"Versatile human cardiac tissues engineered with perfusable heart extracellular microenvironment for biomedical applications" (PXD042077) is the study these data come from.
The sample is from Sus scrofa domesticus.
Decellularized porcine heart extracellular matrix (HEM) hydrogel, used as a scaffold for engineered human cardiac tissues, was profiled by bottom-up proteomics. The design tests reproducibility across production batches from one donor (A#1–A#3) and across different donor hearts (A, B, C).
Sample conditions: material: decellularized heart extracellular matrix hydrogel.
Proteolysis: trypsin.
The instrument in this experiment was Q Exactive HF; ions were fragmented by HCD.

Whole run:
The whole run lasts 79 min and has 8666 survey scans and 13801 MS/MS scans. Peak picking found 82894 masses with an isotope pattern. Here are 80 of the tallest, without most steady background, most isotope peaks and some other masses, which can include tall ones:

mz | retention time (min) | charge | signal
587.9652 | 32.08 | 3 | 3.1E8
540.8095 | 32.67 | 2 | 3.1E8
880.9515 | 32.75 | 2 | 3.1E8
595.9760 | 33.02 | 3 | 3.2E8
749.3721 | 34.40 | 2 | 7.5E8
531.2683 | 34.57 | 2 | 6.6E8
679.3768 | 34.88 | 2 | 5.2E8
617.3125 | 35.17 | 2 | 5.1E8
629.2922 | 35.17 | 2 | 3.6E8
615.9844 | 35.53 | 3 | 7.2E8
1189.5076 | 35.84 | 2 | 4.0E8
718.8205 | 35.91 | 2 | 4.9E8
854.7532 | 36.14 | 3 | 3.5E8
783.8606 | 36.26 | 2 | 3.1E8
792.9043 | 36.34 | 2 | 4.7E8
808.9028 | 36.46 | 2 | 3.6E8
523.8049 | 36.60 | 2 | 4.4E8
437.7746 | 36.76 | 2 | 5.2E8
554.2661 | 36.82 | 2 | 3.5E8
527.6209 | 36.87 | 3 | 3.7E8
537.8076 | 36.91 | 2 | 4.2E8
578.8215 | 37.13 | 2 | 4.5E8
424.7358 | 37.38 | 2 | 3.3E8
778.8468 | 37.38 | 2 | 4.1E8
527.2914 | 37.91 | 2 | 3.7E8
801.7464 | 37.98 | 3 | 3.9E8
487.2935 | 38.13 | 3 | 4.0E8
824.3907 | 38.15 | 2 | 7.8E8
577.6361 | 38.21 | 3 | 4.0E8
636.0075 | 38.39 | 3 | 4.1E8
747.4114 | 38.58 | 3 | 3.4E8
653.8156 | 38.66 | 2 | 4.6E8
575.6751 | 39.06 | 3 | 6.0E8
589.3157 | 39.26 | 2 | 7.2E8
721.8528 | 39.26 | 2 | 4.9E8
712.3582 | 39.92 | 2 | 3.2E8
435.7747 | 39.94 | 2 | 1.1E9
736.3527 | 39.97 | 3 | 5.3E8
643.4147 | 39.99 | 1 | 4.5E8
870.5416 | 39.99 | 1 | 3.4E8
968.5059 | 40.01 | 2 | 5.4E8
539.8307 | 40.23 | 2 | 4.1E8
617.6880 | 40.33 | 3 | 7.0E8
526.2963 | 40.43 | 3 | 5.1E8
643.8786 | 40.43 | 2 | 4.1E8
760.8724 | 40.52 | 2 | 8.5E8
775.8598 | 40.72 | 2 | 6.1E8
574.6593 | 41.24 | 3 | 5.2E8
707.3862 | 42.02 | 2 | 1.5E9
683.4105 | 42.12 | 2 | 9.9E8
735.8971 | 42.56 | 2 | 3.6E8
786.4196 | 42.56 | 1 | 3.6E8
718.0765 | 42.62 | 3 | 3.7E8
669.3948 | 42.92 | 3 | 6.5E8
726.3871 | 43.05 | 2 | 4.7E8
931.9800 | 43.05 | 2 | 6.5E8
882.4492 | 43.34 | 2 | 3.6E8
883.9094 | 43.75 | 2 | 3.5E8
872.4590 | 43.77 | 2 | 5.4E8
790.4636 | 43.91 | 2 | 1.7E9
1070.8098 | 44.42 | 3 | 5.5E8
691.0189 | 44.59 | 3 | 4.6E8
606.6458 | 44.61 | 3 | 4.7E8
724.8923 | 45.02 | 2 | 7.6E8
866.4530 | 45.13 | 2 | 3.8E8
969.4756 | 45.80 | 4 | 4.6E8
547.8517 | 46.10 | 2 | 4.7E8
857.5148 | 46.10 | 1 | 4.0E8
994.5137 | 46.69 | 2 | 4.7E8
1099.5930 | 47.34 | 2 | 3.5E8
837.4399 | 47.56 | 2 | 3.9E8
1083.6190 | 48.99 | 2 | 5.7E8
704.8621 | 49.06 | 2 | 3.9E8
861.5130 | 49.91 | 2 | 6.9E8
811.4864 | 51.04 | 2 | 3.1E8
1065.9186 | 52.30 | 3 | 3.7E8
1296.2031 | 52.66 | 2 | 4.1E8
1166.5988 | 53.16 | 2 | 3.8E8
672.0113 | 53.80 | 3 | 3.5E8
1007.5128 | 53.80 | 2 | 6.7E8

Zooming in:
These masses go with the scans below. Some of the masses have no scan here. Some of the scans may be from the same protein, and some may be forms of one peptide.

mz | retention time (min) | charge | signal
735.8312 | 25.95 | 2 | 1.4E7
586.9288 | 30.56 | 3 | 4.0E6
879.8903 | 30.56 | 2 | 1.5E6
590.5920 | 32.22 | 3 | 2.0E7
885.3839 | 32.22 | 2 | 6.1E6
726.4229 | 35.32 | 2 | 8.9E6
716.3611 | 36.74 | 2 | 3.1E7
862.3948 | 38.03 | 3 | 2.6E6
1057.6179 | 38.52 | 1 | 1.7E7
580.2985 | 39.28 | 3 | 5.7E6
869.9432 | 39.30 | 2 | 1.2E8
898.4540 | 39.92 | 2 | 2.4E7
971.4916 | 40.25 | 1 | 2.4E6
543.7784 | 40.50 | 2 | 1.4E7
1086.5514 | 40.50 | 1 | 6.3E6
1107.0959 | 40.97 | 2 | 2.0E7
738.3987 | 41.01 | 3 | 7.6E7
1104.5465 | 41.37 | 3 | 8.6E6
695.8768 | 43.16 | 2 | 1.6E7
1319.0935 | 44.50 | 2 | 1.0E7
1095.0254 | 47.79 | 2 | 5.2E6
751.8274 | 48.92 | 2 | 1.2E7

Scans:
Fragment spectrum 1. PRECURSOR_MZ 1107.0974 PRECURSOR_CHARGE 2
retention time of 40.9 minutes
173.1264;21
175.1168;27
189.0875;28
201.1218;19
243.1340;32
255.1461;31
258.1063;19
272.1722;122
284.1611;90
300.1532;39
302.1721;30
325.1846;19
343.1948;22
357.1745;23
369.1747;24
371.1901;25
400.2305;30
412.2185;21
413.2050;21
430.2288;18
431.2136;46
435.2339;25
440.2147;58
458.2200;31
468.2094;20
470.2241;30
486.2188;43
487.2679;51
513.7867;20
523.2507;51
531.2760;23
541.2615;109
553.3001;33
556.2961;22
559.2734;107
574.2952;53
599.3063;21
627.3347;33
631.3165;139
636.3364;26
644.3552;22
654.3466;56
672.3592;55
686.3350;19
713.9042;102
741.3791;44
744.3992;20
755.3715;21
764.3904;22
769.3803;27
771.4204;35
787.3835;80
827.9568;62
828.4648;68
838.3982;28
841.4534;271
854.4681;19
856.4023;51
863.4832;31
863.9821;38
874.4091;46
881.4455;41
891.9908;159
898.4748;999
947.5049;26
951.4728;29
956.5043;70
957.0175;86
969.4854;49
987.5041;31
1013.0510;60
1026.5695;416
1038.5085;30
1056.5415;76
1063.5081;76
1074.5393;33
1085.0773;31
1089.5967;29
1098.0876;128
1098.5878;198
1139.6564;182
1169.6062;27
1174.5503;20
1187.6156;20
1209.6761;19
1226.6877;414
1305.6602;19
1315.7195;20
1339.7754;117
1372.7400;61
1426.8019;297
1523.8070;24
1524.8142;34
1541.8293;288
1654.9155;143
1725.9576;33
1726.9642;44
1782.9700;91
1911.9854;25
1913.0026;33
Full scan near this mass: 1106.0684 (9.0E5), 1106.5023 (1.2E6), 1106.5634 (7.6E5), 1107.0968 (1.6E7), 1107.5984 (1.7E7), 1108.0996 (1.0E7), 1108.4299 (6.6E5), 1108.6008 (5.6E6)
Top candidate: TSLEGALDSLSLKGPLGSSQPR [99%]
Source protein: LIM domain binding 3 (A0A4X1VGV3)
Annotated peaks:
y1: 175.1168
b2: 189.0875
internal-SL: 201.1218
internal-LE: 243.1340
y2-NH3: 255.1461
internal-EGA: 258.1063
y2: 272.1722
b3-H2O: 284.1611
internal-LEG: 300.1532
b3: 302.1721
internal-GPLG: 325.1846
internal-GALD: 357.1745
internal-LEGA: 371.1901
y3: 400.2305
b4-H2O: 413.2050
b4: 431.2136
b5-H2O: 470.2241
y4: 487.2679
a6: 531.2760
b6-H2O: 541.2615
b6: 559.2734
y5: 574.2952
y6: 631.3165
b7-H2O: 654.3466
b7: 672.3592
y14 2+: 713.9042
y7: 744.3992
b8-H2O: 769.3803
y15 2+: 771.4204
b8: 787.3835
y16 2+: 827.9568
y16 2+ M+1: 828.4648
y8: 841.4534
y17-H2O 2+: 854.4681
b9-H2O: 856.4023
y17 2+: 863.4832
y17 2+ M+1: 863.9821
b9: 874.4091
y9-NH3: 881.4455
y18 2+: 891.9908
y9: 898.4748
y19-H2O 2+: 947.5049
y19 2+: 956.5043
b10-H2O: 969.4854
b10: 987.5041
y20 2+: 1013.0510
y10: 1026.5695
b11: 1074.5393
precursor-H2O 2+: 1098.0876
precursor-NH3 2+: 1098.5878
y11: 1139.6564
b12-H2O: 1169.6062
b12: 1187.6156
y12: 1226.6877
b13: 1315.7195
y13: 1339.7754
b14: 1372.7400
y14: 1426.8019
y15-H2O: 1523.8070
y15-NH3: 1524.8142
y15: 1541.8293
y16: 1654.9155
y17: 1725.9576
y17 M+1: 1726.9642
y18: 1782.9700

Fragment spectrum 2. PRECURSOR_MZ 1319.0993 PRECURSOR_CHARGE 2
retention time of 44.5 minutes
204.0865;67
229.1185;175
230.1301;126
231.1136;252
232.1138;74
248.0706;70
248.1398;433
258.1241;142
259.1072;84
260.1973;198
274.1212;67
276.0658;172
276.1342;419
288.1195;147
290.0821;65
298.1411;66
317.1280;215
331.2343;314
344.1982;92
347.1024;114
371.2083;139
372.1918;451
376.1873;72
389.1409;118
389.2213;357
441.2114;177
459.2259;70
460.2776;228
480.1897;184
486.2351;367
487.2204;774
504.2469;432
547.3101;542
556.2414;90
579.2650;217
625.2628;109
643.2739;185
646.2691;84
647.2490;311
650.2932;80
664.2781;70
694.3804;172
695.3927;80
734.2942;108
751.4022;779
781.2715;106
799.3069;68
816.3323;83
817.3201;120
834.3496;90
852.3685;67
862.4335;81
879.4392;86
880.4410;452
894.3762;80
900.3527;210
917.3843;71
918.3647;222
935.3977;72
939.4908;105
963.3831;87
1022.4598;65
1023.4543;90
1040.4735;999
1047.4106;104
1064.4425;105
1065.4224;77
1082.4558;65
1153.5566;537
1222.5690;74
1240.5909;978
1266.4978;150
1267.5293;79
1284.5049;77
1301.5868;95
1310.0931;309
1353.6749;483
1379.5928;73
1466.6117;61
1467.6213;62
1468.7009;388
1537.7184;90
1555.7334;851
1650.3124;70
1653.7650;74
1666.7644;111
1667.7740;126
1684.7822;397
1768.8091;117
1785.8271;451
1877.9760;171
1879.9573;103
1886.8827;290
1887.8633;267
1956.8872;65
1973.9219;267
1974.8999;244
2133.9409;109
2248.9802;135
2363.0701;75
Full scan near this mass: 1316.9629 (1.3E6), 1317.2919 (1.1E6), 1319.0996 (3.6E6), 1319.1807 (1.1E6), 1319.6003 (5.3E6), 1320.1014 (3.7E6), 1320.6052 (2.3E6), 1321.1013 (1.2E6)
Top candidate: QFLDC(+57.02)STTQ(+0.98)SDLSLC(+57.02)EGFSEALK [90%]
Source protein: Coiled-coil-helix-coiled-coil-helix domain containing 10 (CHCHD10, A0A4X1V0Z4)
Annotated peaks:
internal-LD: 229.1185
internal-C(+57.02)S: 248.0706
a2: 248.1398
b2-H2O: 258.1241
b2-NH3: 259.1072
y2: 260.1973
internal-LC(+57.02): 274.1212
internal-DC(+57.02): 276.0658
b2: 276.1342
internal-SEA: 288.1195
internal-C(+57.02)E: 290.0821
y3: 331.2343
internal-C(+57.02)EG: 347.1024
b3-H2O: 371.2083
b3-NH3: 372.1918
internal-FLD: 376.1873
b3: 389.2213
y4: 460.2776
b4-H2O: 486.2351
b4-NH3: 487.2204
b4: 504.2469
y5: 547.3101
b5-H2O: 646.2691
b5-NH3: 647.2490
b5: 664.2781
y6: 694.3804
y7: 751.4022
b7-H2O: 834.3496
b7: 852.3685
y8-H2O: 862.4335
y8: 880.4410
b8-H2O: 935.3977
y9-H2O: 1022.4598
y9-NH3: 1023.4543
y9: 1040.4735
b9-H2O: 1064.4425
b9-NH3: 1065.4224
b9: 1082.4558
y10: 1153.5566
y11-H2O: 1222.5690
y11: 1240.5909
b11-H2O: 1266.4978
b11: 1284.5049
precursor-H2O 2+: 1310.0931
y12: 1353.6749
b12-H2O: 1379.5928
b13-H2O: 1466.6117
b13-H2O M+1: 1467.6213
y13: 1468.7009
y14-H2O: 1537.7184
y14: 1555.7334
y15-H2O: 1666.7644
y15-H2O M+1: 1667.7740
y15: 1684.7822
y16-NH3: 1768.8091
y16: 1785.8271
y17: 1886.8827
y18-NH3: 1956.8872
y18: 1973.9219
y19: 2133.9409
y20: 2248.9802

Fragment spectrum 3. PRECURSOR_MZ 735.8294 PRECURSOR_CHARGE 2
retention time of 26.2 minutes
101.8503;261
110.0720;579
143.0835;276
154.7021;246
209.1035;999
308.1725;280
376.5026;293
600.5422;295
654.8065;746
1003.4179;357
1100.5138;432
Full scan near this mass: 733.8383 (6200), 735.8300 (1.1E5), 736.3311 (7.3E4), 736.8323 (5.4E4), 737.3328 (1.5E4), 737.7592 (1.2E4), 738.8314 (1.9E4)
Top candidate: none found

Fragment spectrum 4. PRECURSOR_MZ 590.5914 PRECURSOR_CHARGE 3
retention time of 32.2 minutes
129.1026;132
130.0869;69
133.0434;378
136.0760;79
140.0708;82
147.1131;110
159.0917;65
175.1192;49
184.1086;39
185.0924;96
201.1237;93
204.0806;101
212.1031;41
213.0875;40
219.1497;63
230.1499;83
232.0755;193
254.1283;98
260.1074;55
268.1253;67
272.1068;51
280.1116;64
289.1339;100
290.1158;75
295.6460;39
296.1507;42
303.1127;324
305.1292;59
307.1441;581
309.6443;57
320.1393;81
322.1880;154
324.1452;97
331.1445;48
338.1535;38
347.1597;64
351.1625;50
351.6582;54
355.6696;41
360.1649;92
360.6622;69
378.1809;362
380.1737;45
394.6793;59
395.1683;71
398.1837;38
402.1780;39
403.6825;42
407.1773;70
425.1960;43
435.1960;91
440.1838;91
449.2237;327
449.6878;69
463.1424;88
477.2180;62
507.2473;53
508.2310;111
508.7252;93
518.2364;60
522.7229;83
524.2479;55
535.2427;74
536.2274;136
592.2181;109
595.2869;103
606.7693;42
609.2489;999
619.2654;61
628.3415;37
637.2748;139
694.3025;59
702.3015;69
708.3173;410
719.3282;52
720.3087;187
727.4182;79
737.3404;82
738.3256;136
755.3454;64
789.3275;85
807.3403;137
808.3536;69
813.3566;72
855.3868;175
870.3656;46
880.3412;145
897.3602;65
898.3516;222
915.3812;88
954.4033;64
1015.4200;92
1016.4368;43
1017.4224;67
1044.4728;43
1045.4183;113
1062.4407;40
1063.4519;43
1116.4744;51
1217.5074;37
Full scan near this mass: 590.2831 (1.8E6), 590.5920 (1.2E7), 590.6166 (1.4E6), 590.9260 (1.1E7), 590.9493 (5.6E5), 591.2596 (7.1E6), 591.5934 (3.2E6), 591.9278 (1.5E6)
Top candidate: QTWHTTC(+57.02)FVC(+57.02)AAC(+57.02)K [99%]
Source protein: LIM domain binding 3 (A0A4X1VGV3)
Annotated peaks:
y1-H2O: 129.1026
y1-NH3: 130.0869
immonium C(cam): 133.0434
y1: 147.1131
immonium W: 159.0917
internal-C(+57.02)A-CO: 204.0806
b2-H2O: 212.1031
b2-NH3: 213.0875
internal-C(+57.02)A: 232.0755
internal-VC(+57.02): 260.1074
b4-H2O 2+: 268.1253
y2-H2O: 289.1339
y2-NH3: 290.1158
internal-WH-CO: 296.1507
internal-C(+57.02)AA: 303.1127
y5 2+: 305.1292
y2: 307.1441
internal-WH: 324.1452
internal-VC(+57.02)A: 331.1445
y3: 378.1809
b3-H2O: 398.1837
internal-C(+57.02)FV: 407.1773
internal-TWH: 425.1960
y4: 449.2237
internal-C(+57.02)AAC(+57.02): 463.1424
b8-H2O 2+: 522.7229
b4-H2O: 535.2427
b4-NH3: 536.2274
y5-NH3: 592.2181
y5: 609.2489
b5-NH3: 637.2748
y6: 708.3173
b6-H2O: 737.3404
b6-NH3: 738.3256
b6: 755.3454
y7: 855.3868
b7-H2O: 897.3602
b7-NH3: 898.3516
b7: 915.3812
y8: 1015.4200
b8-NH3: 1045.4183
b8: 1062.4407
b8 M+1: 1063.4519
y9: 1116.4744
y10: 1217.5074

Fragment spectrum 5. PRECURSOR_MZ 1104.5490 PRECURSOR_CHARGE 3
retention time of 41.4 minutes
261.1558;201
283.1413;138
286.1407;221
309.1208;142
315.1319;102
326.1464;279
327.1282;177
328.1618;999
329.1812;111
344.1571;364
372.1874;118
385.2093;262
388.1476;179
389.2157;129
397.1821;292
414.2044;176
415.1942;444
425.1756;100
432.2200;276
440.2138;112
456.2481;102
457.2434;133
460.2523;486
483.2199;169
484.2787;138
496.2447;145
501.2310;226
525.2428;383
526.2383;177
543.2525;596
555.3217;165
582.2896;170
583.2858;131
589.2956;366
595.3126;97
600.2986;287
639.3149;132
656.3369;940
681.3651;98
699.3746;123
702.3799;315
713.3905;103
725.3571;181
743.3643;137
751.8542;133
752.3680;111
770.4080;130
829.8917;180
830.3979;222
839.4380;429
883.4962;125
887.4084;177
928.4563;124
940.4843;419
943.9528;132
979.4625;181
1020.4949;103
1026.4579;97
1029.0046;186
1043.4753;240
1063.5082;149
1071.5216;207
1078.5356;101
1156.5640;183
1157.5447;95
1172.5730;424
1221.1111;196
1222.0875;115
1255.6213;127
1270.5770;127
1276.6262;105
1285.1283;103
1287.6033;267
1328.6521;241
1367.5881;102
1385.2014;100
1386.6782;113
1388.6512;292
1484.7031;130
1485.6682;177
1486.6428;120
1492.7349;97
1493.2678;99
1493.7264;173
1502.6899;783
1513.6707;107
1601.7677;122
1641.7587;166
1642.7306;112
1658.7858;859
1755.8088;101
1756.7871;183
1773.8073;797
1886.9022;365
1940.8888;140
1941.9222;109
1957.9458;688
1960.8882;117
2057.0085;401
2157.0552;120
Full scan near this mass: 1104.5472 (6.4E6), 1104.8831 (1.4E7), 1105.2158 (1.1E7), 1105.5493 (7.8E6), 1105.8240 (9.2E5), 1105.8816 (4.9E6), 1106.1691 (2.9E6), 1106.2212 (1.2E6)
Top candidate: (+57.02)-AAQSQLSQGDLVVAIDGVNTDTMTHLEAQNK [30%]; or something unlisted [70%]
Source protein: LIM domain binding 3 (A0A4X1VGV3), if the peptide is right
Annotated peaks:
y2: 261.1558
internal-GDL: 286.1407
internal-QSQ-H2O: 326.1464
b3: 328.1618
internal-SQL: 329.1812
internal-QSQ: 344.1571
y3-NH3: 372.1874
internal-GDLV: 385.2093
internal-SQGD: 388.1476
y3: 389.2157
b4-H2O: 397.1821
b4: 415.1942
internal-QSQL: 457.2434
y4: 460.2523
b5-H2O: 525.2428
b5: 543.2525
y5: 589.2956
b6-NH3: 639.3149
b6: 656.3369
y6: 702.3799
b7-H2O: 725.3571
b7: 743.3643
y13 2+: 751.8542
y15 2+: 829.8917
y15 2+ M+1: 830.3979
y7: 839.4380
y16 2+: 887.4084
b9: 928.4563
y8: 940.4843
y17 2+: 943.9528
y18 2+: 979.4625
y19-NH3 2+: 1020.4949
b10-NH3: 1026.4579
y19 2+: 1029.0046
b10: 1043.4753
y9: 1071.5216
y20 2+: 1078.5356
b11: 1156.5640
y10: 1172.5730
y23 2+: 1221.1111
b12: 1255.6213
y11-NH3: 1270.5770
y24-NH3 2+: 1276.6262
y24 2+: 1285.1283
y11: 1287.6033
y25 2+: 1328.6521
y26 2+: 1385.2014
y12: 1388.6512
y13-NH3: 1485.6682
y28 2+: 1492.7349
y13: 1502.6899
y14: 1601.7677
y15-NH3: 1641.7587
y15: 1658.7858
y16-H2O: 1755.8088
y16-NH3: 1756.7871
y16: 1773.8073
y17: 1886.9022
y18-NH3: 1940.8888
y18: 1957.9458
y19: 2057.0085

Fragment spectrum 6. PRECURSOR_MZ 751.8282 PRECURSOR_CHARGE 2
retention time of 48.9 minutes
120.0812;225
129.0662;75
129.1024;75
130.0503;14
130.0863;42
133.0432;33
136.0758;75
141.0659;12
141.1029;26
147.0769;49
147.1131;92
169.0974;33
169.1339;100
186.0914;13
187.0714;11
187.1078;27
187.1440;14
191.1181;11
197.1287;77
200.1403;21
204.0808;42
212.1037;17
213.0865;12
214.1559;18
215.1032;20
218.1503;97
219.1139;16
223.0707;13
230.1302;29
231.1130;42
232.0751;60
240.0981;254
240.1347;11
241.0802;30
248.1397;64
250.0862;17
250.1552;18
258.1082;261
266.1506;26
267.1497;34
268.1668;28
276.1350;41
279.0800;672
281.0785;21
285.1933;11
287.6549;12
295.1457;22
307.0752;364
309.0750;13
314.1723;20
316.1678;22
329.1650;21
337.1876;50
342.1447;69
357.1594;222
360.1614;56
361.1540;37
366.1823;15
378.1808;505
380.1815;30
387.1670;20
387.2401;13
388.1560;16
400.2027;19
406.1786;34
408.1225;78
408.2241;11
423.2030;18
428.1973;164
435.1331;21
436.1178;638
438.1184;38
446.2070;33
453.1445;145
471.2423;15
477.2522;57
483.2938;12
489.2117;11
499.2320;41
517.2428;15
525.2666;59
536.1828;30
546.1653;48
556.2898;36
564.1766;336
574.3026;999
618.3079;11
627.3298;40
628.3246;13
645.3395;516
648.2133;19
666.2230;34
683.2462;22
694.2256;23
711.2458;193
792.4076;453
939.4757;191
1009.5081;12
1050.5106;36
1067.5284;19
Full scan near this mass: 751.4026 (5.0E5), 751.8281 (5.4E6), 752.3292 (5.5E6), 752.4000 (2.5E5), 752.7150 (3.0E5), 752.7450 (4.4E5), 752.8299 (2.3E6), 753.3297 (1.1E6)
Top candidate: C(+39.99)YEQFFAPVC(+57.02)AK [75%]; or something unlisted [25%]
Source protein: LIM domain binding 3 (A0A4X1VGV3), if the peptide is right
Annotated peaks:
immonium F: 120.0812
y1-H2O: 129.1024
y1-NH3: 130.0863
immonium C(cam): 133.0432
immonium Y: 136.0758
internal-AP-CO: 141.1029
y1: 147.1131
internal-AP: 169.0974
internal-PV-CO: 169.1339
internal-FA-CO: 191.1181
internal-PV: 197.1287
y2-H2O: 200.1403
internal-C(+57.02)A-CO: 204.0808
y2: 218.1503
internal-FA: 219.1139
internal-C(+57.02)A: 232.0751
internal-EQ-H2O: 240.0981
internal-QF-CO: 248.1397
internal-EQ: 258.1082
internal-FF-CO: 267.1497
internal-APV: 268.1668
internal-QF: 276.1350
a2: 279.0800
internal-FF: 295.1457
b2: 307.0752
internal-FAP: 316.1678
internal-PVC(+57.02): 357.1594
y3-NH3: 361.1540
internal-FFA: 366.1823
y3: 378.1808
a3: 408.1225
internal-QFF: 423.2030
internal-APVC(+57.02): 428.1973
b3: 436.1178
y4: 477.2522
a4: 536.1828
b4-H2O: 546.1653
b4: 564.1766
y5: 574.3026
y6: 645.3395
a5: 683.2462
b5-NH3: 694.2256
b5: 711.2458
y7: 792.4076
y8: 939.4757
y9-NH3: 1050.5106
y9: 1067.5284

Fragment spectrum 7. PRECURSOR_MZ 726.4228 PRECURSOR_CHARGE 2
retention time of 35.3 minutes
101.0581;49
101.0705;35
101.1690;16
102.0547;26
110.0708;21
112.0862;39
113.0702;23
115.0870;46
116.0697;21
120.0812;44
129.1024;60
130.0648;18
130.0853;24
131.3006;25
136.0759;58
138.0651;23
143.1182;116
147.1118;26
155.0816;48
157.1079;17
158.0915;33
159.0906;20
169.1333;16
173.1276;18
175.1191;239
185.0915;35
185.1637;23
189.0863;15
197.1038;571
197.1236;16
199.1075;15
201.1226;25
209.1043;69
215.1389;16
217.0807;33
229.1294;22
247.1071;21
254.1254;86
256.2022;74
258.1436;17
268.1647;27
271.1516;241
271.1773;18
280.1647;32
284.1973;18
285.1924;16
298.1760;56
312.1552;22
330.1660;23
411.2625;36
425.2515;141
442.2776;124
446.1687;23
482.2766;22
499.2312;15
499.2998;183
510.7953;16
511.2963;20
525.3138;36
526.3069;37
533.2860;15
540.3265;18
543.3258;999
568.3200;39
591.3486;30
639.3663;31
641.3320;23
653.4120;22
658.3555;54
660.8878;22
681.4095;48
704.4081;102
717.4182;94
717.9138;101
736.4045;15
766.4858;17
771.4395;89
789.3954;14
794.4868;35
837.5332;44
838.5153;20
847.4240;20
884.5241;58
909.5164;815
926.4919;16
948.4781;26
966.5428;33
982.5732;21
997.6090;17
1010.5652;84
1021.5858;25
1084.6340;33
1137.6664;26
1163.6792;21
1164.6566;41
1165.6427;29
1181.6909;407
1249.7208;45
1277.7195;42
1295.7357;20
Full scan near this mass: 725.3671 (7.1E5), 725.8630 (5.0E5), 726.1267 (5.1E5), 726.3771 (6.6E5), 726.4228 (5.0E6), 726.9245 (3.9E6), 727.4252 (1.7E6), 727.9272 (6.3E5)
Top candidate: (+57.02)-GRPSLILDTPGLR [55%]; or something unlisted [45%]
Source protein: Nebulette isoform 1 (A0A480EV78), if the peptide is right
Annotated peaks:
immonium R-NH3: 112.0862
internal-PG: 155.0816
y1-H2O: 157.1079
y1-NH3: 158.0915
internal-SL-CO: 173.1276
y1: 175.1191
internal-PS: 185.0915
internal-DT-CO: 189.0863
internal-TP: 199.1075
internal-SL: 201.1226
internal-DT: 217.0807
b2-NH3: 254.1254
internal-PGL: 268.1647
b2: 271.1516
y2-NH3: 271.1773
internal-PSL-H2O: 280.1647
internal-PSL: 298.1760
internal-LDT-H2O: 312.1552
internal-LDT: 330.1660
internal-PSLI: 411.2625
y4-NH3: 425.2515
y4: 442.2776
y9 2+: 499.2998
y5-H2O: 525.3138
y5-NH3: 526.3069
a5: 540.3265
y5: 543.3258
b5: 568.3200
y11 2+: 591.3486
b12 2+: 639.3663
y6-NH3: 641.3320
a6: 653.4120
y6: 658.3555
y12-NH3 2+: 660.8878
b6: 681.4095
precursor-H2O 2+: 717.4182
precursor-NH3 2+: 717.9138
y7: 771.4395
b7: 794.4868
y8: 884.5241
b8: 909.5164
a9: 982.5732
y9: 997.6090
b9: 1010.5652
y10: 1084.6340
y11-H2O: 1163.6792
y11: 1181.6909
a12: 1249.7208
b12: 1277.7195

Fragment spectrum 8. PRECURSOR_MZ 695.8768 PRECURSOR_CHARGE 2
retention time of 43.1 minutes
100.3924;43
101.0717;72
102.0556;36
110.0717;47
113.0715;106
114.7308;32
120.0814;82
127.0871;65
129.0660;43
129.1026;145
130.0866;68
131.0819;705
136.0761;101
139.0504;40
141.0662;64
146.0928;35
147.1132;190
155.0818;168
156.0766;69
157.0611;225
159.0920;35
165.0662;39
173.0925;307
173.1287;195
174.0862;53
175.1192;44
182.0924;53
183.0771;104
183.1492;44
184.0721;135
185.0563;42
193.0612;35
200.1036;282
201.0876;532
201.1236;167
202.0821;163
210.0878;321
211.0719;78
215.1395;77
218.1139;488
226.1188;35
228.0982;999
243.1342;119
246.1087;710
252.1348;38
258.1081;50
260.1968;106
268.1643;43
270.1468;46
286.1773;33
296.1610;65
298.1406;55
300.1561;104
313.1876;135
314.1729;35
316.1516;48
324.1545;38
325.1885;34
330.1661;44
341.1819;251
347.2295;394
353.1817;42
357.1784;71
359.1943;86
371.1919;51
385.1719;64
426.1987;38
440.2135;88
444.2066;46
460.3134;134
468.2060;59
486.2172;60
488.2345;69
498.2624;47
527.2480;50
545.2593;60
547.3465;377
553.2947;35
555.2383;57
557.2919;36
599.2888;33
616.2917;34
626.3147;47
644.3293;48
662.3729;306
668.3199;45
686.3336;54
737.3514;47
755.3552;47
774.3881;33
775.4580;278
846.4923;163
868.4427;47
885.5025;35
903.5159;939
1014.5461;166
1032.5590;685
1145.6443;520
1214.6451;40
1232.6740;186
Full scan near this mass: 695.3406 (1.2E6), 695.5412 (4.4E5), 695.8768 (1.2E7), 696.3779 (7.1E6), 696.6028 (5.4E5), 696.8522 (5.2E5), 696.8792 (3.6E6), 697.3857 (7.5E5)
Top candidate: (+57.02)-TSLEGALDSLSLK [80%]; or something unlisted [20%]
Source protein: LIM domain binding 3 (A0A4X1VGV3), if the peptide is right
Annotated peaks:
internal-GA-CO: 101.0717
immonium E: 102.0556
internal-GA: 129.0660
y1-H2O: 129.1026
y1-NH3: 130.0866
a1: 131.0819
y1: 147.1132
internal-SL-CO: 173.1287
internal-SL: 201.1236
internal-LE-CO: 215.1395
a2: 218.1139
b2-H2O: 228.0982
internal-LE: 243.1342
b2: 246.1087
internal-EGA: 258.1081
y2: 260.1968
internal-LDS-H2O: 298.1406
internal-LEG: 300.1561
internal-LDS: 316.1516
internal-SLE: 330.1661
b3-H2O: 341.1819
y3: 347.2295
internal-GALD: 357.1784
b3: 359.1943
internal-LEGA: 371.1919
y4: 460.3134
b4: 488.2345
b5-H2O: 527.2480
b5: 545.2593
y5: 547.3465
b6: 616.2917
y6: 662.3729
y7: 775.4580
y8: 846.4923
y9-H2O: 885.5025
y9: 903.5159
y10-H2O: 1014.5461
y10: 1032.5590
y11: 1145.6443
y12: 1232.6740

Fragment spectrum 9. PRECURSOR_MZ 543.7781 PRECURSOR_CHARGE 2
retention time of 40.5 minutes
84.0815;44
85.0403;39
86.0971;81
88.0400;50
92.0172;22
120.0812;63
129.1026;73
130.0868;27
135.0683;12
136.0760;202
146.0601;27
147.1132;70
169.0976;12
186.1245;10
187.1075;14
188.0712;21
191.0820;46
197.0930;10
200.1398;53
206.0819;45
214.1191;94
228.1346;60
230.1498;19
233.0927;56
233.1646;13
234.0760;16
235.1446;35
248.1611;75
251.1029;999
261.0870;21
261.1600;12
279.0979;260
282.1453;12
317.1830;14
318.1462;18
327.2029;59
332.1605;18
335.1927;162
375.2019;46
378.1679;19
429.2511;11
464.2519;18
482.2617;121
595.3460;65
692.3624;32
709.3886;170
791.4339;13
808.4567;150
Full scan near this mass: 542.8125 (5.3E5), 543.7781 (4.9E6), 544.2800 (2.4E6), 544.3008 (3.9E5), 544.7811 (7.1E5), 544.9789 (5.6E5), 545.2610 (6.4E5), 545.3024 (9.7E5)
Top candidate: DYVNLFSTK [99%]
Source protein: LIM domain binding 3 (A0A4X1VGV3)
Annotated peaks:
immonium K-NH3: 84.0815
immonium L/I: 86.0971
a1: 88.0400
immonium F: 120.0812
y1-H2O: 129.1026
y1-NH3: 130.0868
immonium Y: 136.0760
y1: 147.1132
internal-VN-CO: 186.1245
internal-NL-CO: 200.1398
internal-VN: 214.1191
internal-NL: 228.1346
y2-H2O: 230.1498
internal-LF-CO: 233.1646
y2: 248.1611
a2: 251.1029
b2-H2O: 261.0870
internal-LF: 261.1600
b2: 279.0979
y3-H2O: 317.1830
internal-VNL: 327.2029
y3: 335.1927
internal-NLF: 375.2019
b3: 378.1679
y4-H2O: 464.2519
y4: 482.2617
y5: 595.3460
y6-NH3: 692.3624
y6: 709.3886
y7-NH3: 791.4339
y7: 808.4567

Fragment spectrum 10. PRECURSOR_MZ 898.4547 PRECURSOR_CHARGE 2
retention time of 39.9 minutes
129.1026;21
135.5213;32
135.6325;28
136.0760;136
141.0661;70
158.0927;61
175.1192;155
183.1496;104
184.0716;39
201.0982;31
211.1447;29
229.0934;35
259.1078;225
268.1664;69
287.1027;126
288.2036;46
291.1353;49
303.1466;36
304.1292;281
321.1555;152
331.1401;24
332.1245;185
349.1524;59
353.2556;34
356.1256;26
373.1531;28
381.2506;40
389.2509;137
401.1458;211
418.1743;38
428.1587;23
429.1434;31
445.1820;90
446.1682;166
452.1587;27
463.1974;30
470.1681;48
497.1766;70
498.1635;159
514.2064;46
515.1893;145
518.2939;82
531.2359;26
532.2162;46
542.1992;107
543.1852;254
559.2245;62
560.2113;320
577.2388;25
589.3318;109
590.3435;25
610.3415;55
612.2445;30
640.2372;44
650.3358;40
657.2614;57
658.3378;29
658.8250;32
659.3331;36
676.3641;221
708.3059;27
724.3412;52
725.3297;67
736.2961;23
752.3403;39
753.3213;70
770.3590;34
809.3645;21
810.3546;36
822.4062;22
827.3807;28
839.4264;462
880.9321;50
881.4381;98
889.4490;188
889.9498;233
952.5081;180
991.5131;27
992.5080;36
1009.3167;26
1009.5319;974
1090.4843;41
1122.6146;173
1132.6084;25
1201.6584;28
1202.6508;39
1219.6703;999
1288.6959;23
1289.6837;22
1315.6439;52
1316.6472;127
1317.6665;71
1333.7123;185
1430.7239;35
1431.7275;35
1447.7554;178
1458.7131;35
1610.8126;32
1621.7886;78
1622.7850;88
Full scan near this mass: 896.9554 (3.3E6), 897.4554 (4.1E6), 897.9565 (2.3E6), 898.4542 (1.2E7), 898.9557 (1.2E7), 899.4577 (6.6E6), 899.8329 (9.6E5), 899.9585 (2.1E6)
Top candidate: unidentified

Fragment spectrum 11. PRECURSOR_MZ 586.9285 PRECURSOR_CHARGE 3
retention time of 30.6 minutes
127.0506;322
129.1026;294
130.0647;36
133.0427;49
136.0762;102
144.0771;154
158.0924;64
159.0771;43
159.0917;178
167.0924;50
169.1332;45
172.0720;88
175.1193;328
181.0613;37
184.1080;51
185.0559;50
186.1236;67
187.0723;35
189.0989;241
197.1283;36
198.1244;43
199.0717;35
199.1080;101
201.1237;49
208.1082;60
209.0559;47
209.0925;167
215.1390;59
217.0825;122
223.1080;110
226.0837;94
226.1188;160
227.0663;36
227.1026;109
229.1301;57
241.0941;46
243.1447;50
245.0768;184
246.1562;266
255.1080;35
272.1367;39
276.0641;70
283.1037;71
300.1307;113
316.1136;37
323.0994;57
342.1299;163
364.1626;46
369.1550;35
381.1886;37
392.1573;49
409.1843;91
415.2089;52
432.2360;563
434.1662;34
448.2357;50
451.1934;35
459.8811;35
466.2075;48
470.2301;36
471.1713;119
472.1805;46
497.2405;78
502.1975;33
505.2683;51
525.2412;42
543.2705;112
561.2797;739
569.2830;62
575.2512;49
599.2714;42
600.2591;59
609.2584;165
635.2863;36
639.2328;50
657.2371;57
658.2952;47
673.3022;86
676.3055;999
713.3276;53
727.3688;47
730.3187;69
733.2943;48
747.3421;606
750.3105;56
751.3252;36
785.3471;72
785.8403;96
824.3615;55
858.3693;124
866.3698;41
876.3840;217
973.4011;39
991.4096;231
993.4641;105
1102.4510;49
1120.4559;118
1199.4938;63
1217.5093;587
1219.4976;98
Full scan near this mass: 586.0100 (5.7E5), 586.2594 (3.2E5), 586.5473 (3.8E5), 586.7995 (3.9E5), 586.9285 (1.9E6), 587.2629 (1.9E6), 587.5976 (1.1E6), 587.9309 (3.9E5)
Top candidate: (+57.02)-NQNKPEDEADEWAR [90%]
Source protein: LIM domain binding 3 (A0A4X1VGV3)
Annotated peaks:
a1: 144.0771
y1-NH3: 158.0924
internal-AD-CO: 159.0771
immonium W: 159.0917
b1: 172.0720
y1: 175.1193
internal-AD: 187.0723
internal-PE-CO: 199.1080
y3-NH3 2+: 208.1082
internal-PE-H2O: 209.0925
internal-ED-CO: 217.0825
internal-ED-H2O: 227.0663
internal-PE: 227.1026
y2-NH3: 229.1301
internal-NK: 243.1447
internal-ED: 245.0768
y2: 246.1562
a2: 272.1367
b2-NH3: 283.1037
b2: 300.1307
internal-DEA: 316.1136
internal-PED: 342.1299
y3-NH3: 415.2089
y3: 432.2360
internal-PEDE: 471.1713
internal-ADEW: 502.1975
b4-NH3: 525.2412
y4-H2O: 543.2705
y4: 561.2797
y10 2+: 609.2584
internal-PEDEAD: 657.2371
y5-H2O: 658.2952
y11 2+: 673.3022
y5: 676.3055
y6: 747.3421
y13-H2O 2+: 785.3471
y13-NH3 2+: 785.8403
y7-H2O: 858.3693
b7-NH3: 866.3698
y7: 876.3840
y8-H2O: 973.4011
y8: 991.4096
y9-H2O: 1102.4510
y9: 1120.4559
y10-H2O: 1199.4938
y10: 1217.5093

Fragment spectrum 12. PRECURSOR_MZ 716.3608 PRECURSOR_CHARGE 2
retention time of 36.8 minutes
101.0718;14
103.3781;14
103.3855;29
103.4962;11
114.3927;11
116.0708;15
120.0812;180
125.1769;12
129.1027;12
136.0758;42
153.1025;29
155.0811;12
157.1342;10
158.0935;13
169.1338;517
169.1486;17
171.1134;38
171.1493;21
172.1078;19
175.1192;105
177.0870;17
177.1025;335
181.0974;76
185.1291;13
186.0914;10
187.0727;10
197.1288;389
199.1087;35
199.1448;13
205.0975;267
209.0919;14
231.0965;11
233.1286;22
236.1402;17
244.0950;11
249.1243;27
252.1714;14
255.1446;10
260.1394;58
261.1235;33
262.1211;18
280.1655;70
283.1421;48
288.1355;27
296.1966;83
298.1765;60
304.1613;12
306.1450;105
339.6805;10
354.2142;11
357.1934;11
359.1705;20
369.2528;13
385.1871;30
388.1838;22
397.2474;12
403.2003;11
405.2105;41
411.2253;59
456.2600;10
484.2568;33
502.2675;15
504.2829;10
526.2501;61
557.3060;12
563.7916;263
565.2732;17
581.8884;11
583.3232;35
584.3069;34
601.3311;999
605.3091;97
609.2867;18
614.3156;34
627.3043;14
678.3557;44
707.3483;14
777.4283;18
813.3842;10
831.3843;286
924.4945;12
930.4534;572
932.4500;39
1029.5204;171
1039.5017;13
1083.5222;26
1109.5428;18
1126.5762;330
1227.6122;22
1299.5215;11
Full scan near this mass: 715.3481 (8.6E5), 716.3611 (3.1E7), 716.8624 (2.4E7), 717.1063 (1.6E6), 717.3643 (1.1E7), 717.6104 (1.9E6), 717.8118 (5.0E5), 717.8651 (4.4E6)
Top candidate: GFTPVVDDPVTER [99%]
Source protein: Nebulette isoform 1 (A0A480EV78)
Annotated peaks:
immonium F: 120.0812
y1-NH3: 158.0935
internal-PV-CO: 169.1338
internal-TP-CO: 171.1134
internal-VV-CO: 171.1493
y1: 175.1192
a2: 177.1025
internal-TP-H2O: 181.0974
internal-PV: 197.1288
internal-TP: 199.1087
internal-VV: 199.1448
b2: 205.0975
internal-TE: 231.0965
internal-FT: 249.1243
internal-TPV-H2O: 280.1655
b3-H2O: 288.1355
internal-PVV: 296.1966
internal-TPV: 298.1765
y2: 304.1613
b3: 306.1450
b4-H2O: 385.1871
y3-NH3: 388.1838
internal-TPVV: 397.2474
b4: 403.2003
y3: 405.2105
internal-PVVD: 411.2253
b5-H2O: 484.2568
b5: 502.2675
y4: 504.2829
internal-PVVDD: 526.2501
y10 2+: 563.7916
b6-H2O: 583.3232
y5-NH3: 584.3069
b6: 601.3311
y11-H2O 2+: 605.3091
y11 2+: 614.3156
precursor-H2O 2+: 707.3483
b8-H2O: 813.3842
b8: 831.3843
y8: 930.4534
y9: 1029.5204
y10-NH3: 1109.5428
y10: 1126.5762
y11: 1227.6122

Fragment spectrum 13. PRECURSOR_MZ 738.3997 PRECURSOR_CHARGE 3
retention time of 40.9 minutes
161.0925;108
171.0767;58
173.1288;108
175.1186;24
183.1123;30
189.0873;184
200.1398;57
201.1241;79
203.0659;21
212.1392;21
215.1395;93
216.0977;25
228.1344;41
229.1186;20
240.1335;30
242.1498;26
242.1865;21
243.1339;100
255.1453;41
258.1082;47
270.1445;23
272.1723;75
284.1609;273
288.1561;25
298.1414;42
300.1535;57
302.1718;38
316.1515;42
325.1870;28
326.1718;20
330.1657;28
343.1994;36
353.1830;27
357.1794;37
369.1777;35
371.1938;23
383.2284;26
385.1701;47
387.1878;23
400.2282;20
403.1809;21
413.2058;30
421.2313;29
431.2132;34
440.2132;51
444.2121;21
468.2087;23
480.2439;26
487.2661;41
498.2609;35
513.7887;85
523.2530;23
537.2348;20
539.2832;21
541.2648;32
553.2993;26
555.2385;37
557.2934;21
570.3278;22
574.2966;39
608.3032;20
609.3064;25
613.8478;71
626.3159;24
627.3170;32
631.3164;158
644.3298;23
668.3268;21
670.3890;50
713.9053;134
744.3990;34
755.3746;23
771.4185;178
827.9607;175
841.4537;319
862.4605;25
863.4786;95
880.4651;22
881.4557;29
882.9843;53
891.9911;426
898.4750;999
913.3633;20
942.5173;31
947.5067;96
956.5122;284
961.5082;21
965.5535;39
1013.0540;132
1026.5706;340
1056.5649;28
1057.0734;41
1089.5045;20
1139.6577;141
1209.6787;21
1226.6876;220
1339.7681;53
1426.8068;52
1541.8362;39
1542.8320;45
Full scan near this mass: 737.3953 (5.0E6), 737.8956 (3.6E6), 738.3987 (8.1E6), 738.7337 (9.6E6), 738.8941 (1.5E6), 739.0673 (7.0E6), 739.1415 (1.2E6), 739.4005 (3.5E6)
The same neutral mass as scan 1, in a different charge state and at about the same time. The peaks in common include that scan's y14 2+, y15, y15 2+, y16 2+, y17 2+, y18 2+, y19 2+ and y20 2+.
Top candidate: TSLEGALDSLSLKGPLGSSQPR [99%]
Source protein: LIM domain binding 3 (A0A4X1VGV3)
Annotated peaks:
a2: 161.0925
b2-H2O: 171.0767
internal-SL-CO: 173.1288
y1: 175.1186
internal-SL-H2O: 183.1123
b2: 189.0873
internal-SL: 201.1241
internal-DS: 203.0659
internal-LE-CO: 215.1395
internal-SQ: 216.0977
internal-LD: 229.1186
internal-GAL: 242.1498
internal-LK: 242.1865
internal-LE: 243.1339
y2-NH3: 255.1453
internal-EGA: 258.1082
internal-SLS-H2O: 270.1445
y2: 272.1723
b3-H2O: 284.1609
internal-SLS: 288.1561
internal-LDS-H2O: 298.1414
internal-LEG: 300.1535
b3: 302.1718
internal-LDS: 316.1515
internal-GPLG: 325.1870
internal-SLE: 330.1657
internal-GALD: 357.1794
internal-LEGA: 371.1938
internal-SLEG: 387.1878
y3: 400.2282
internal-DSLS: 403.1809
b4-H2O: 413.2058
y8 2+: 421.2313
b4: 431.2132
y4: 487.2661
y10 2+: 513.7887
b6-H2O: 541.2648
y11 2+: 570.3278
y5: 574.2966
y12 2+: 613.8478
y6: 631.3164
y13 2+: 670.3890
y14 2+: 713.9053
y7: 744.3990
y15 2+: 771.4185
y16 2+: 827.9607
y8: 841.4537
y17 2+: 863.4786
y9-H2O: 880.4651
y9-NH3: 881.4557
y18-H2O 2+: 882.9843
y18 2+: 891.9911
y9: 898.4750
y19-H2O 2+: 947.5067
y19 2+: 956.5122
y20 2+: 1013.0540
y10: 1026.5706
y21 2+: 1056.5649
y21 2+ M+1: 1057.0734
y11: 1139.6577
y12: 1226.6876
y13: 1339.7681
y14: 1426.8068
y15: 1541.8362
y15 M+1: 1542.8320

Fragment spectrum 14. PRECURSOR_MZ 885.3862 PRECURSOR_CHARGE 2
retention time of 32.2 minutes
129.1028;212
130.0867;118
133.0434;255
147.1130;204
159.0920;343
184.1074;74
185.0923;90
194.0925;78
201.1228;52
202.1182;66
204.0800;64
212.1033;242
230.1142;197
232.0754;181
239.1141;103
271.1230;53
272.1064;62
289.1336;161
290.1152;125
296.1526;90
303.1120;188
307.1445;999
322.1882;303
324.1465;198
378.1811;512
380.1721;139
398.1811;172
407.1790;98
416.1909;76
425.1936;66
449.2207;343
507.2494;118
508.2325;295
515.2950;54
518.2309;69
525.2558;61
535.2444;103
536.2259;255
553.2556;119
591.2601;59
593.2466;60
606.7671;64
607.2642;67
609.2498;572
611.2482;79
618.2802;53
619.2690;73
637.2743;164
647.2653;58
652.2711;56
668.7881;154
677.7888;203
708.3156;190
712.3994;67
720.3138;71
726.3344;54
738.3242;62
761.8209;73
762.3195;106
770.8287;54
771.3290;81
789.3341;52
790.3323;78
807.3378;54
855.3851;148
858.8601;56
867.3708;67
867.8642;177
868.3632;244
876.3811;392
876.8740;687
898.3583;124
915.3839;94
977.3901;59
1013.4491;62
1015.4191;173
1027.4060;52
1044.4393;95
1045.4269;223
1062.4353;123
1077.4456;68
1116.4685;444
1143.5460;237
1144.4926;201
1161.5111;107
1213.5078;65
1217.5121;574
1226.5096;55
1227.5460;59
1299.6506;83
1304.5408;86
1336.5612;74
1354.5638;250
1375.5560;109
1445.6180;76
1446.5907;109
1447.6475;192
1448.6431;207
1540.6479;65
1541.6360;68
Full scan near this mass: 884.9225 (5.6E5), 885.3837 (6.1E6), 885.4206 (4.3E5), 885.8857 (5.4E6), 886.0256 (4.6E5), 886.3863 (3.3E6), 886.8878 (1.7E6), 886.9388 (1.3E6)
The same neutral mass as scan 4, in a different charge state and at about the same time. Recurring here: scan 4's y3, y4, y5, y6, y7, y8, y9 and y10.
Top candidate: QTWHTTC(+57.02)FVC(+57.02)AAC(+57.02)K [99%]
Source protein: LIM domain binding 3 (A0A4X1VGV3)
Annotated peaks:
y1-H2O: 129.1028
y1-NH3: 130.0867
immonium C(cam): 133.0434
y1: 147.1130
immonium W: 159.0920
a2: 202.1182
internal-C(+57.02)A-CO: 204.0800
b2-H2O: 212.1033
b2: 230.1142
internal-C(+57.02)A: 232.0754
internal-HT: 239.1141
y2-H2O: 289.1336
y2-NH3: 290.1152
internal-WH-CO: 296.1526
internal-C(+57.02)AA: 303.1120
y2: 307.1445
internal-WH: 324.1465
y3: 378.1811
b3-H2O: 398.1811
b3: 416.1909
internal-TWH: 425.1936
y4: 449.2207
a4: 525.2558
b4-H2O: 535.2444
b4-NH3: 536.2259
b4: 553.2556
y5: 609.2498
b5-NH3: 637.2743
b10-H2O 2+: 652.2711
y11-H2O 2+: 668.7881
y11 2+: 677.7888
y6: 708.3156
b6-NH3: 738.3242
y12-H2O 2+: 761.8209
y12-NH3 2+: 762.3195
y12 2+: 770.8287
y12 2+ M+1: 771.3290
y7: 855.3851
precursor-H2O 2+: 876.3811
precursor-NH3 2+: 876.8740
b7-NH3: 898.3583
b7: 915.3839
y8: 1015.4191
b8-H2O: 1044.4393
b8-NH3: 1045.4269
b8: 1062.4353
y9: 1116.4685
b9-NH3: 1144.4926
b9: 1161.5111
y10: 1217.5121
y11-H2O: 1336.5612
y11: 1354.5638
b11-NH3: 1375.5560
b12-H2O: 1445.6180
b12-NH3: 1446.5907
y12: 1540.6479

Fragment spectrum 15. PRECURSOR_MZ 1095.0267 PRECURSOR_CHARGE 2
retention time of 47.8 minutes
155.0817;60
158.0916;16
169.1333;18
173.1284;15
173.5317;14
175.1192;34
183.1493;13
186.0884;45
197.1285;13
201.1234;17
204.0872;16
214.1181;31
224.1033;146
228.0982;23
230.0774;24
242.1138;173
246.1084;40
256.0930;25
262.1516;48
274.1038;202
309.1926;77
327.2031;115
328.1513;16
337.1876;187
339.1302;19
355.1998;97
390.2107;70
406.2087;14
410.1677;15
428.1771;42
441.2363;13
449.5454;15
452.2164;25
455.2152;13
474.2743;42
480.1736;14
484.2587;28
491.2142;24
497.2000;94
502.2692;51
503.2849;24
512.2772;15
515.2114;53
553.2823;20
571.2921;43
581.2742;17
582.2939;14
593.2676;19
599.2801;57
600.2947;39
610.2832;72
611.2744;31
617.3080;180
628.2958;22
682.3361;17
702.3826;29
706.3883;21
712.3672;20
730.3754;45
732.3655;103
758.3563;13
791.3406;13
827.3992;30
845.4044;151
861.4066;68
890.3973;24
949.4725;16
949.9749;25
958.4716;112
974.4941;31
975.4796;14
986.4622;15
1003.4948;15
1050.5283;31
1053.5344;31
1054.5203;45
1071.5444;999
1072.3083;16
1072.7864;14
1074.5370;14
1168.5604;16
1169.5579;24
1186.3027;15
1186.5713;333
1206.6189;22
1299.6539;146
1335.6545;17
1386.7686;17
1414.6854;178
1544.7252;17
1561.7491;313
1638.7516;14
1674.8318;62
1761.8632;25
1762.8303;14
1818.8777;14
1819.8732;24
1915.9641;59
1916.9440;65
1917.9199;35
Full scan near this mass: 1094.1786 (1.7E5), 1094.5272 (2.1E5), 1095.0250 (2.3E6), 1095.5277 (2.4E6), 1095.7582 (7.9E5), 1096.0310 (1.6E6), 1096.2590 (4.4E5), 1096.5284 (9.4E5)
Top candidate: (+57.02)-TDPGSIFDIDPLEDNIQSR [70%]; or something unlisted [30%]
Source protein: Nebulette isoform 1 (A0A480EV78), if the peptide is right
Annotated peaks:
internal-PG: 155.0817
y1-NH3: 158.0916
internal-SI-CO: 173.1284
y1: 175.1192
internal-SI: 201.1234
internal-PGS-H2O: 224.1033
internal-DN: 230.0774
internal-PGS: 242.1138
a2: 246.1084
b2-H2O: 256.0930
y2: 262.1516
b2: 274.1038
internal-PGSI: 355.1998
y3: 390.2107
b4-H2O: 410.1677
b4: 428.1771
internal-DPLE: 455.2152
internal-FDID: 491.2142
b5-H2O: 497.2000
internal-PGSIF: 502.2692
b5: 515.2114
b6-H2O: 610.2832
b6: 628.2958
y6: 732.3655
y7: 861.4066
b8: 890.3973
y17-H2O 2+: 949.4725
y17-H2O 2+ M+1: 949.9749
y17 2+: 958.4716
y8: 974.4941
y9-H2O: 1053.5344
y9-NH3: 1054.5203
y9: 1071.5444
y10-H2O: 1168.5604
y10-NH3: 1169.5579
y10: 1186.5713
y11: 1299.6539
y12: 1414.6854
y13-NH3: 1544.7252
y13: 1561.7491
y14: 1674.8318
y15: 1761.8632
y16: 1818.8777
y16 M+1: 1819.8732
y17: 1915.9641

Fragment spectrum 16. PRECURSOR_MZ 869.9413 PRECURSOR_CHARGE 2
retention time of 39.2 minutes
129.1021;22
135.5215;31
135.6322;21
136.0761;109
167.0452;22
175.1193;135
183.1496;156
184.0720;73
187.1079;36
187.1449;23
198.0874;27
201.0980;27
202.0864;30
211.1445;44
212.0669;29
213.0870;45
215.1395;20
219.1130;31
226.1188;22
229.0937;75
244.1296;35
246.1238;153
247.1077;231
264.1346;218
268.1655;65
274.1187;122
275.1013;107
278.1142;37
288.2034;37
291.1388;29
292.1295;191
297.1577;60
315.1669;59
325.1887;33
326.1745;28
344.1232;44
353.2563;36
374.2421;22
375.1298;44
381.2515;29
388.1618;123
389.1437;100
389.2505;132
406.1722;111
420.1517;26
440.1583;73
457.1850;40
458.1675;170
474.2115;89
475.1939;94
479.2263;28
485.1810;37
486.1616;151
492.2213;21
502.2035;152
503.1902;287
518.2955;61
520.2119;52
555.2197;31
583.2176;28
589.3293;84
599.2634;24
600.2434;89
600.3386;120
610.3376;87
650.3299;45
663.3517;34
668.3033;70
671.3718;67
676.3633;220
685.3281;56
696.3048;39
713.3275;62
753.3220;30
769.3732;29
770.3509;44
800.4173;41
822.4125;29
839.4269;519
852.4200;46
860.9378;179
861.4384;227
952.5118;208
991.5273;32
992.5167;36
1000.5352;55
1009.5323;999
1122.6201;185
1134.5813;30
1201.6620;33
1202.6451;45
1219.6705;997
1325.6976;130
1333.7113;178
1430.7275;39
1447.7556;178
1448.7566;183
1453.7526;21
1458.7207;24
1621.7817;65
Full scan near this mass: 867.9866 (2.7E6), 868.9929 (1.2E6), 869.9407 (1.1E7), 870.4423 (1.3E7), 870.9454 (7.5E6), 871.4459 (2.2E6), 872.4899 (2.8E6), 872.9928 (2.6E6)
Top candidate: QYNNPIGLYSAETLR [99%]
Source protein: LIM domain binding 3 (A0A4X1VGV3)
Annotated peaks:
immonium Y: 136.0761
y1: 175.1193
internal-PI-CO: 183.1496
internal-TL-CO: 187.1449
internal-NN-CO: 201.0980
internal-PI: 211.1445
internal-TL: 215.1395
internal-NN: 229.0937
a2: 264.1346
internal-PIG: 268.1655
b2-H2O: 274.1187
b2-NH3: 275.1013
internal-YN: 278.1142
y2: 288.2034
b2: 292.1295
internal-NPI: 325.1887
internal-PIGL: 381.2515
b3-H2O: 388.1618
b3-NH3: 389.1437
y3: 389.2505
b3: 406.1722
a4: 492.2213
b4-H2O: 502.2035
b4-NH3: 503.1902
y4: 518.2955
b4: 520.2119
y5: 589.3293
b5-H2O: 599.2634
b5-NH3: 600.2434
y11 2+: 610.3376
y6: 676.3633
b6-NH3: 713.3275
b7-NH3: 770.3509
y7: 839.4269
precursor-H2O 2+: 860.9378
precursor-H2O 2+ M+1: 861.4384
y8: 952.5118
y9-H2O: 991.5273
y9: 1009.5323
y10: 1122.6201
y11-H2O: 1201.6620
y11-NH3: 1202.6451
y11: 1219.6705
y12: 1333.7113
y13-NH3: 1430.7275
y13: 1447.7556
y13 M+1: 1448.7566

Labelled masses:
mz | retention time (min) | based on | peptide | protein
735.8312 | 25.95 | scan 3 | unassigned | -
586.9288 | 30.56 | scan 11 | (+57.02)-NQNKPEDEADEWAR | LIM domain binding 3 (A0A4X1VGV3)
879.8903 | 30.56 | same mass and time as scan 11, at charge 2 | (+57.02)-NQNKPEDEADEWAR | LIM domain binding 3 (A0A4X1VGV3)
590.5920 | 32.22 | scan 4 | QTWHTTC(+57.02)FVC(+57.02)AAC(+57.02)K | LIM domain binding 3 (A0A4X1VGV3)
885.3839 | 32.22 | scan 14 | QTWHTTC(+57.02)FVC(+57.02)AAC(+57.02)K | LIM domain binding 3 (A0A4X1VGV3)
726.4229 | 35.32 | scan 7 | (+57.02)-GRPSLILDTPGLR (uncertain) | Nebulette isoform 1 (A0A480EV78), if the peptide is right
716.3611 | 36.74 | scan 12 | GFTPVVDDPVTER | Nebulette isoform 1 (A0A480EV78)
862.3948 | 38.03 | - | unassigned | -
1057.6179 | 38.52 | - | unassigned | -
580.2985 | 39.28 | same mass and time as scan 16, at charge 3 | QYNNPIGLYSAETLR | LIM domain binding 3 (A0A4X1VGV3)
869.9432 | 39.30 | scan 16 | QYNNPIGLYSAETLR | LIM domain binding 3 (A0A4X1VGV3)
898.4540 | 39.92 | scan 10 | unassigned | -
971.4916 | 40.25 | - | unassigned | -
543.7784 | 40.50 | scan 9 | DYVNLFSTK | LIM domain binding 3 (A0A4X1VGV3)
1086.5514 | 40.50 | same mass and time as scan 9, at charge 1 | DYVNLFSTK | LIM domain binding 3 (A0A4X1VGV3)
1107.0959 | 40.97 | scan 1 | TSLEGALDSLSLKGPLGSSQPR | LIM domain binding 3 (A0A4X1VGV3)
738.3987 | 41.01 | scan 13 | TSLEGALDSLSLKGPLGSSQPR | LIM domain binding 3 (A0A4X1VGV3)
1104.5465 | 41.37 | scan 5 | (+57.02)-AAQSQLSQGDLVVAIDGVNTDTMTHLEAQNK (only a guess) | LIM domain binding 3 (A0A4X1VGV3), if the peptide is right
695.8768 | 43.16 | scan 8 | (+57.02)-TSLEGALDSLSLK (uncertain) | LIM domain binding 3 (A0A4X1VGV3), if the peptide is right
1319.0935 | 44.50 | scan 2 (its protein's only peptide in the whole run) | QFLDC(+57.02)STTQ(+0.98)SDLSLC(+57.02)EGFSEALK | CHCHD10 (rests on one peptide)
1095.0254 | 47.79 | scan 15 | (+57.02)-TDPGSIFDIDPLEDNIQSR (uncertain) | Nebulette isoform 1 (A0A480EV78), if the peptide is right
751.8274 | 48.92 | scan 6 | C(+39.99)YEQFFAPVC(+57.02)AK (uncertain) | LIM domain binding 3 (A0A4X1VGV3), if the peptide is right

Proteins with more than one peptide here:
- Scans 1, 4, 9, 11, 13, 14 and 16: 5 peptides of LIM domain binding 3 (A0A4X1VGV3). These scans cover residues 172-208, 252-265, 613-626 and 646-654 of its 713 residues. Scans 5, 6 and 8 may belong here too.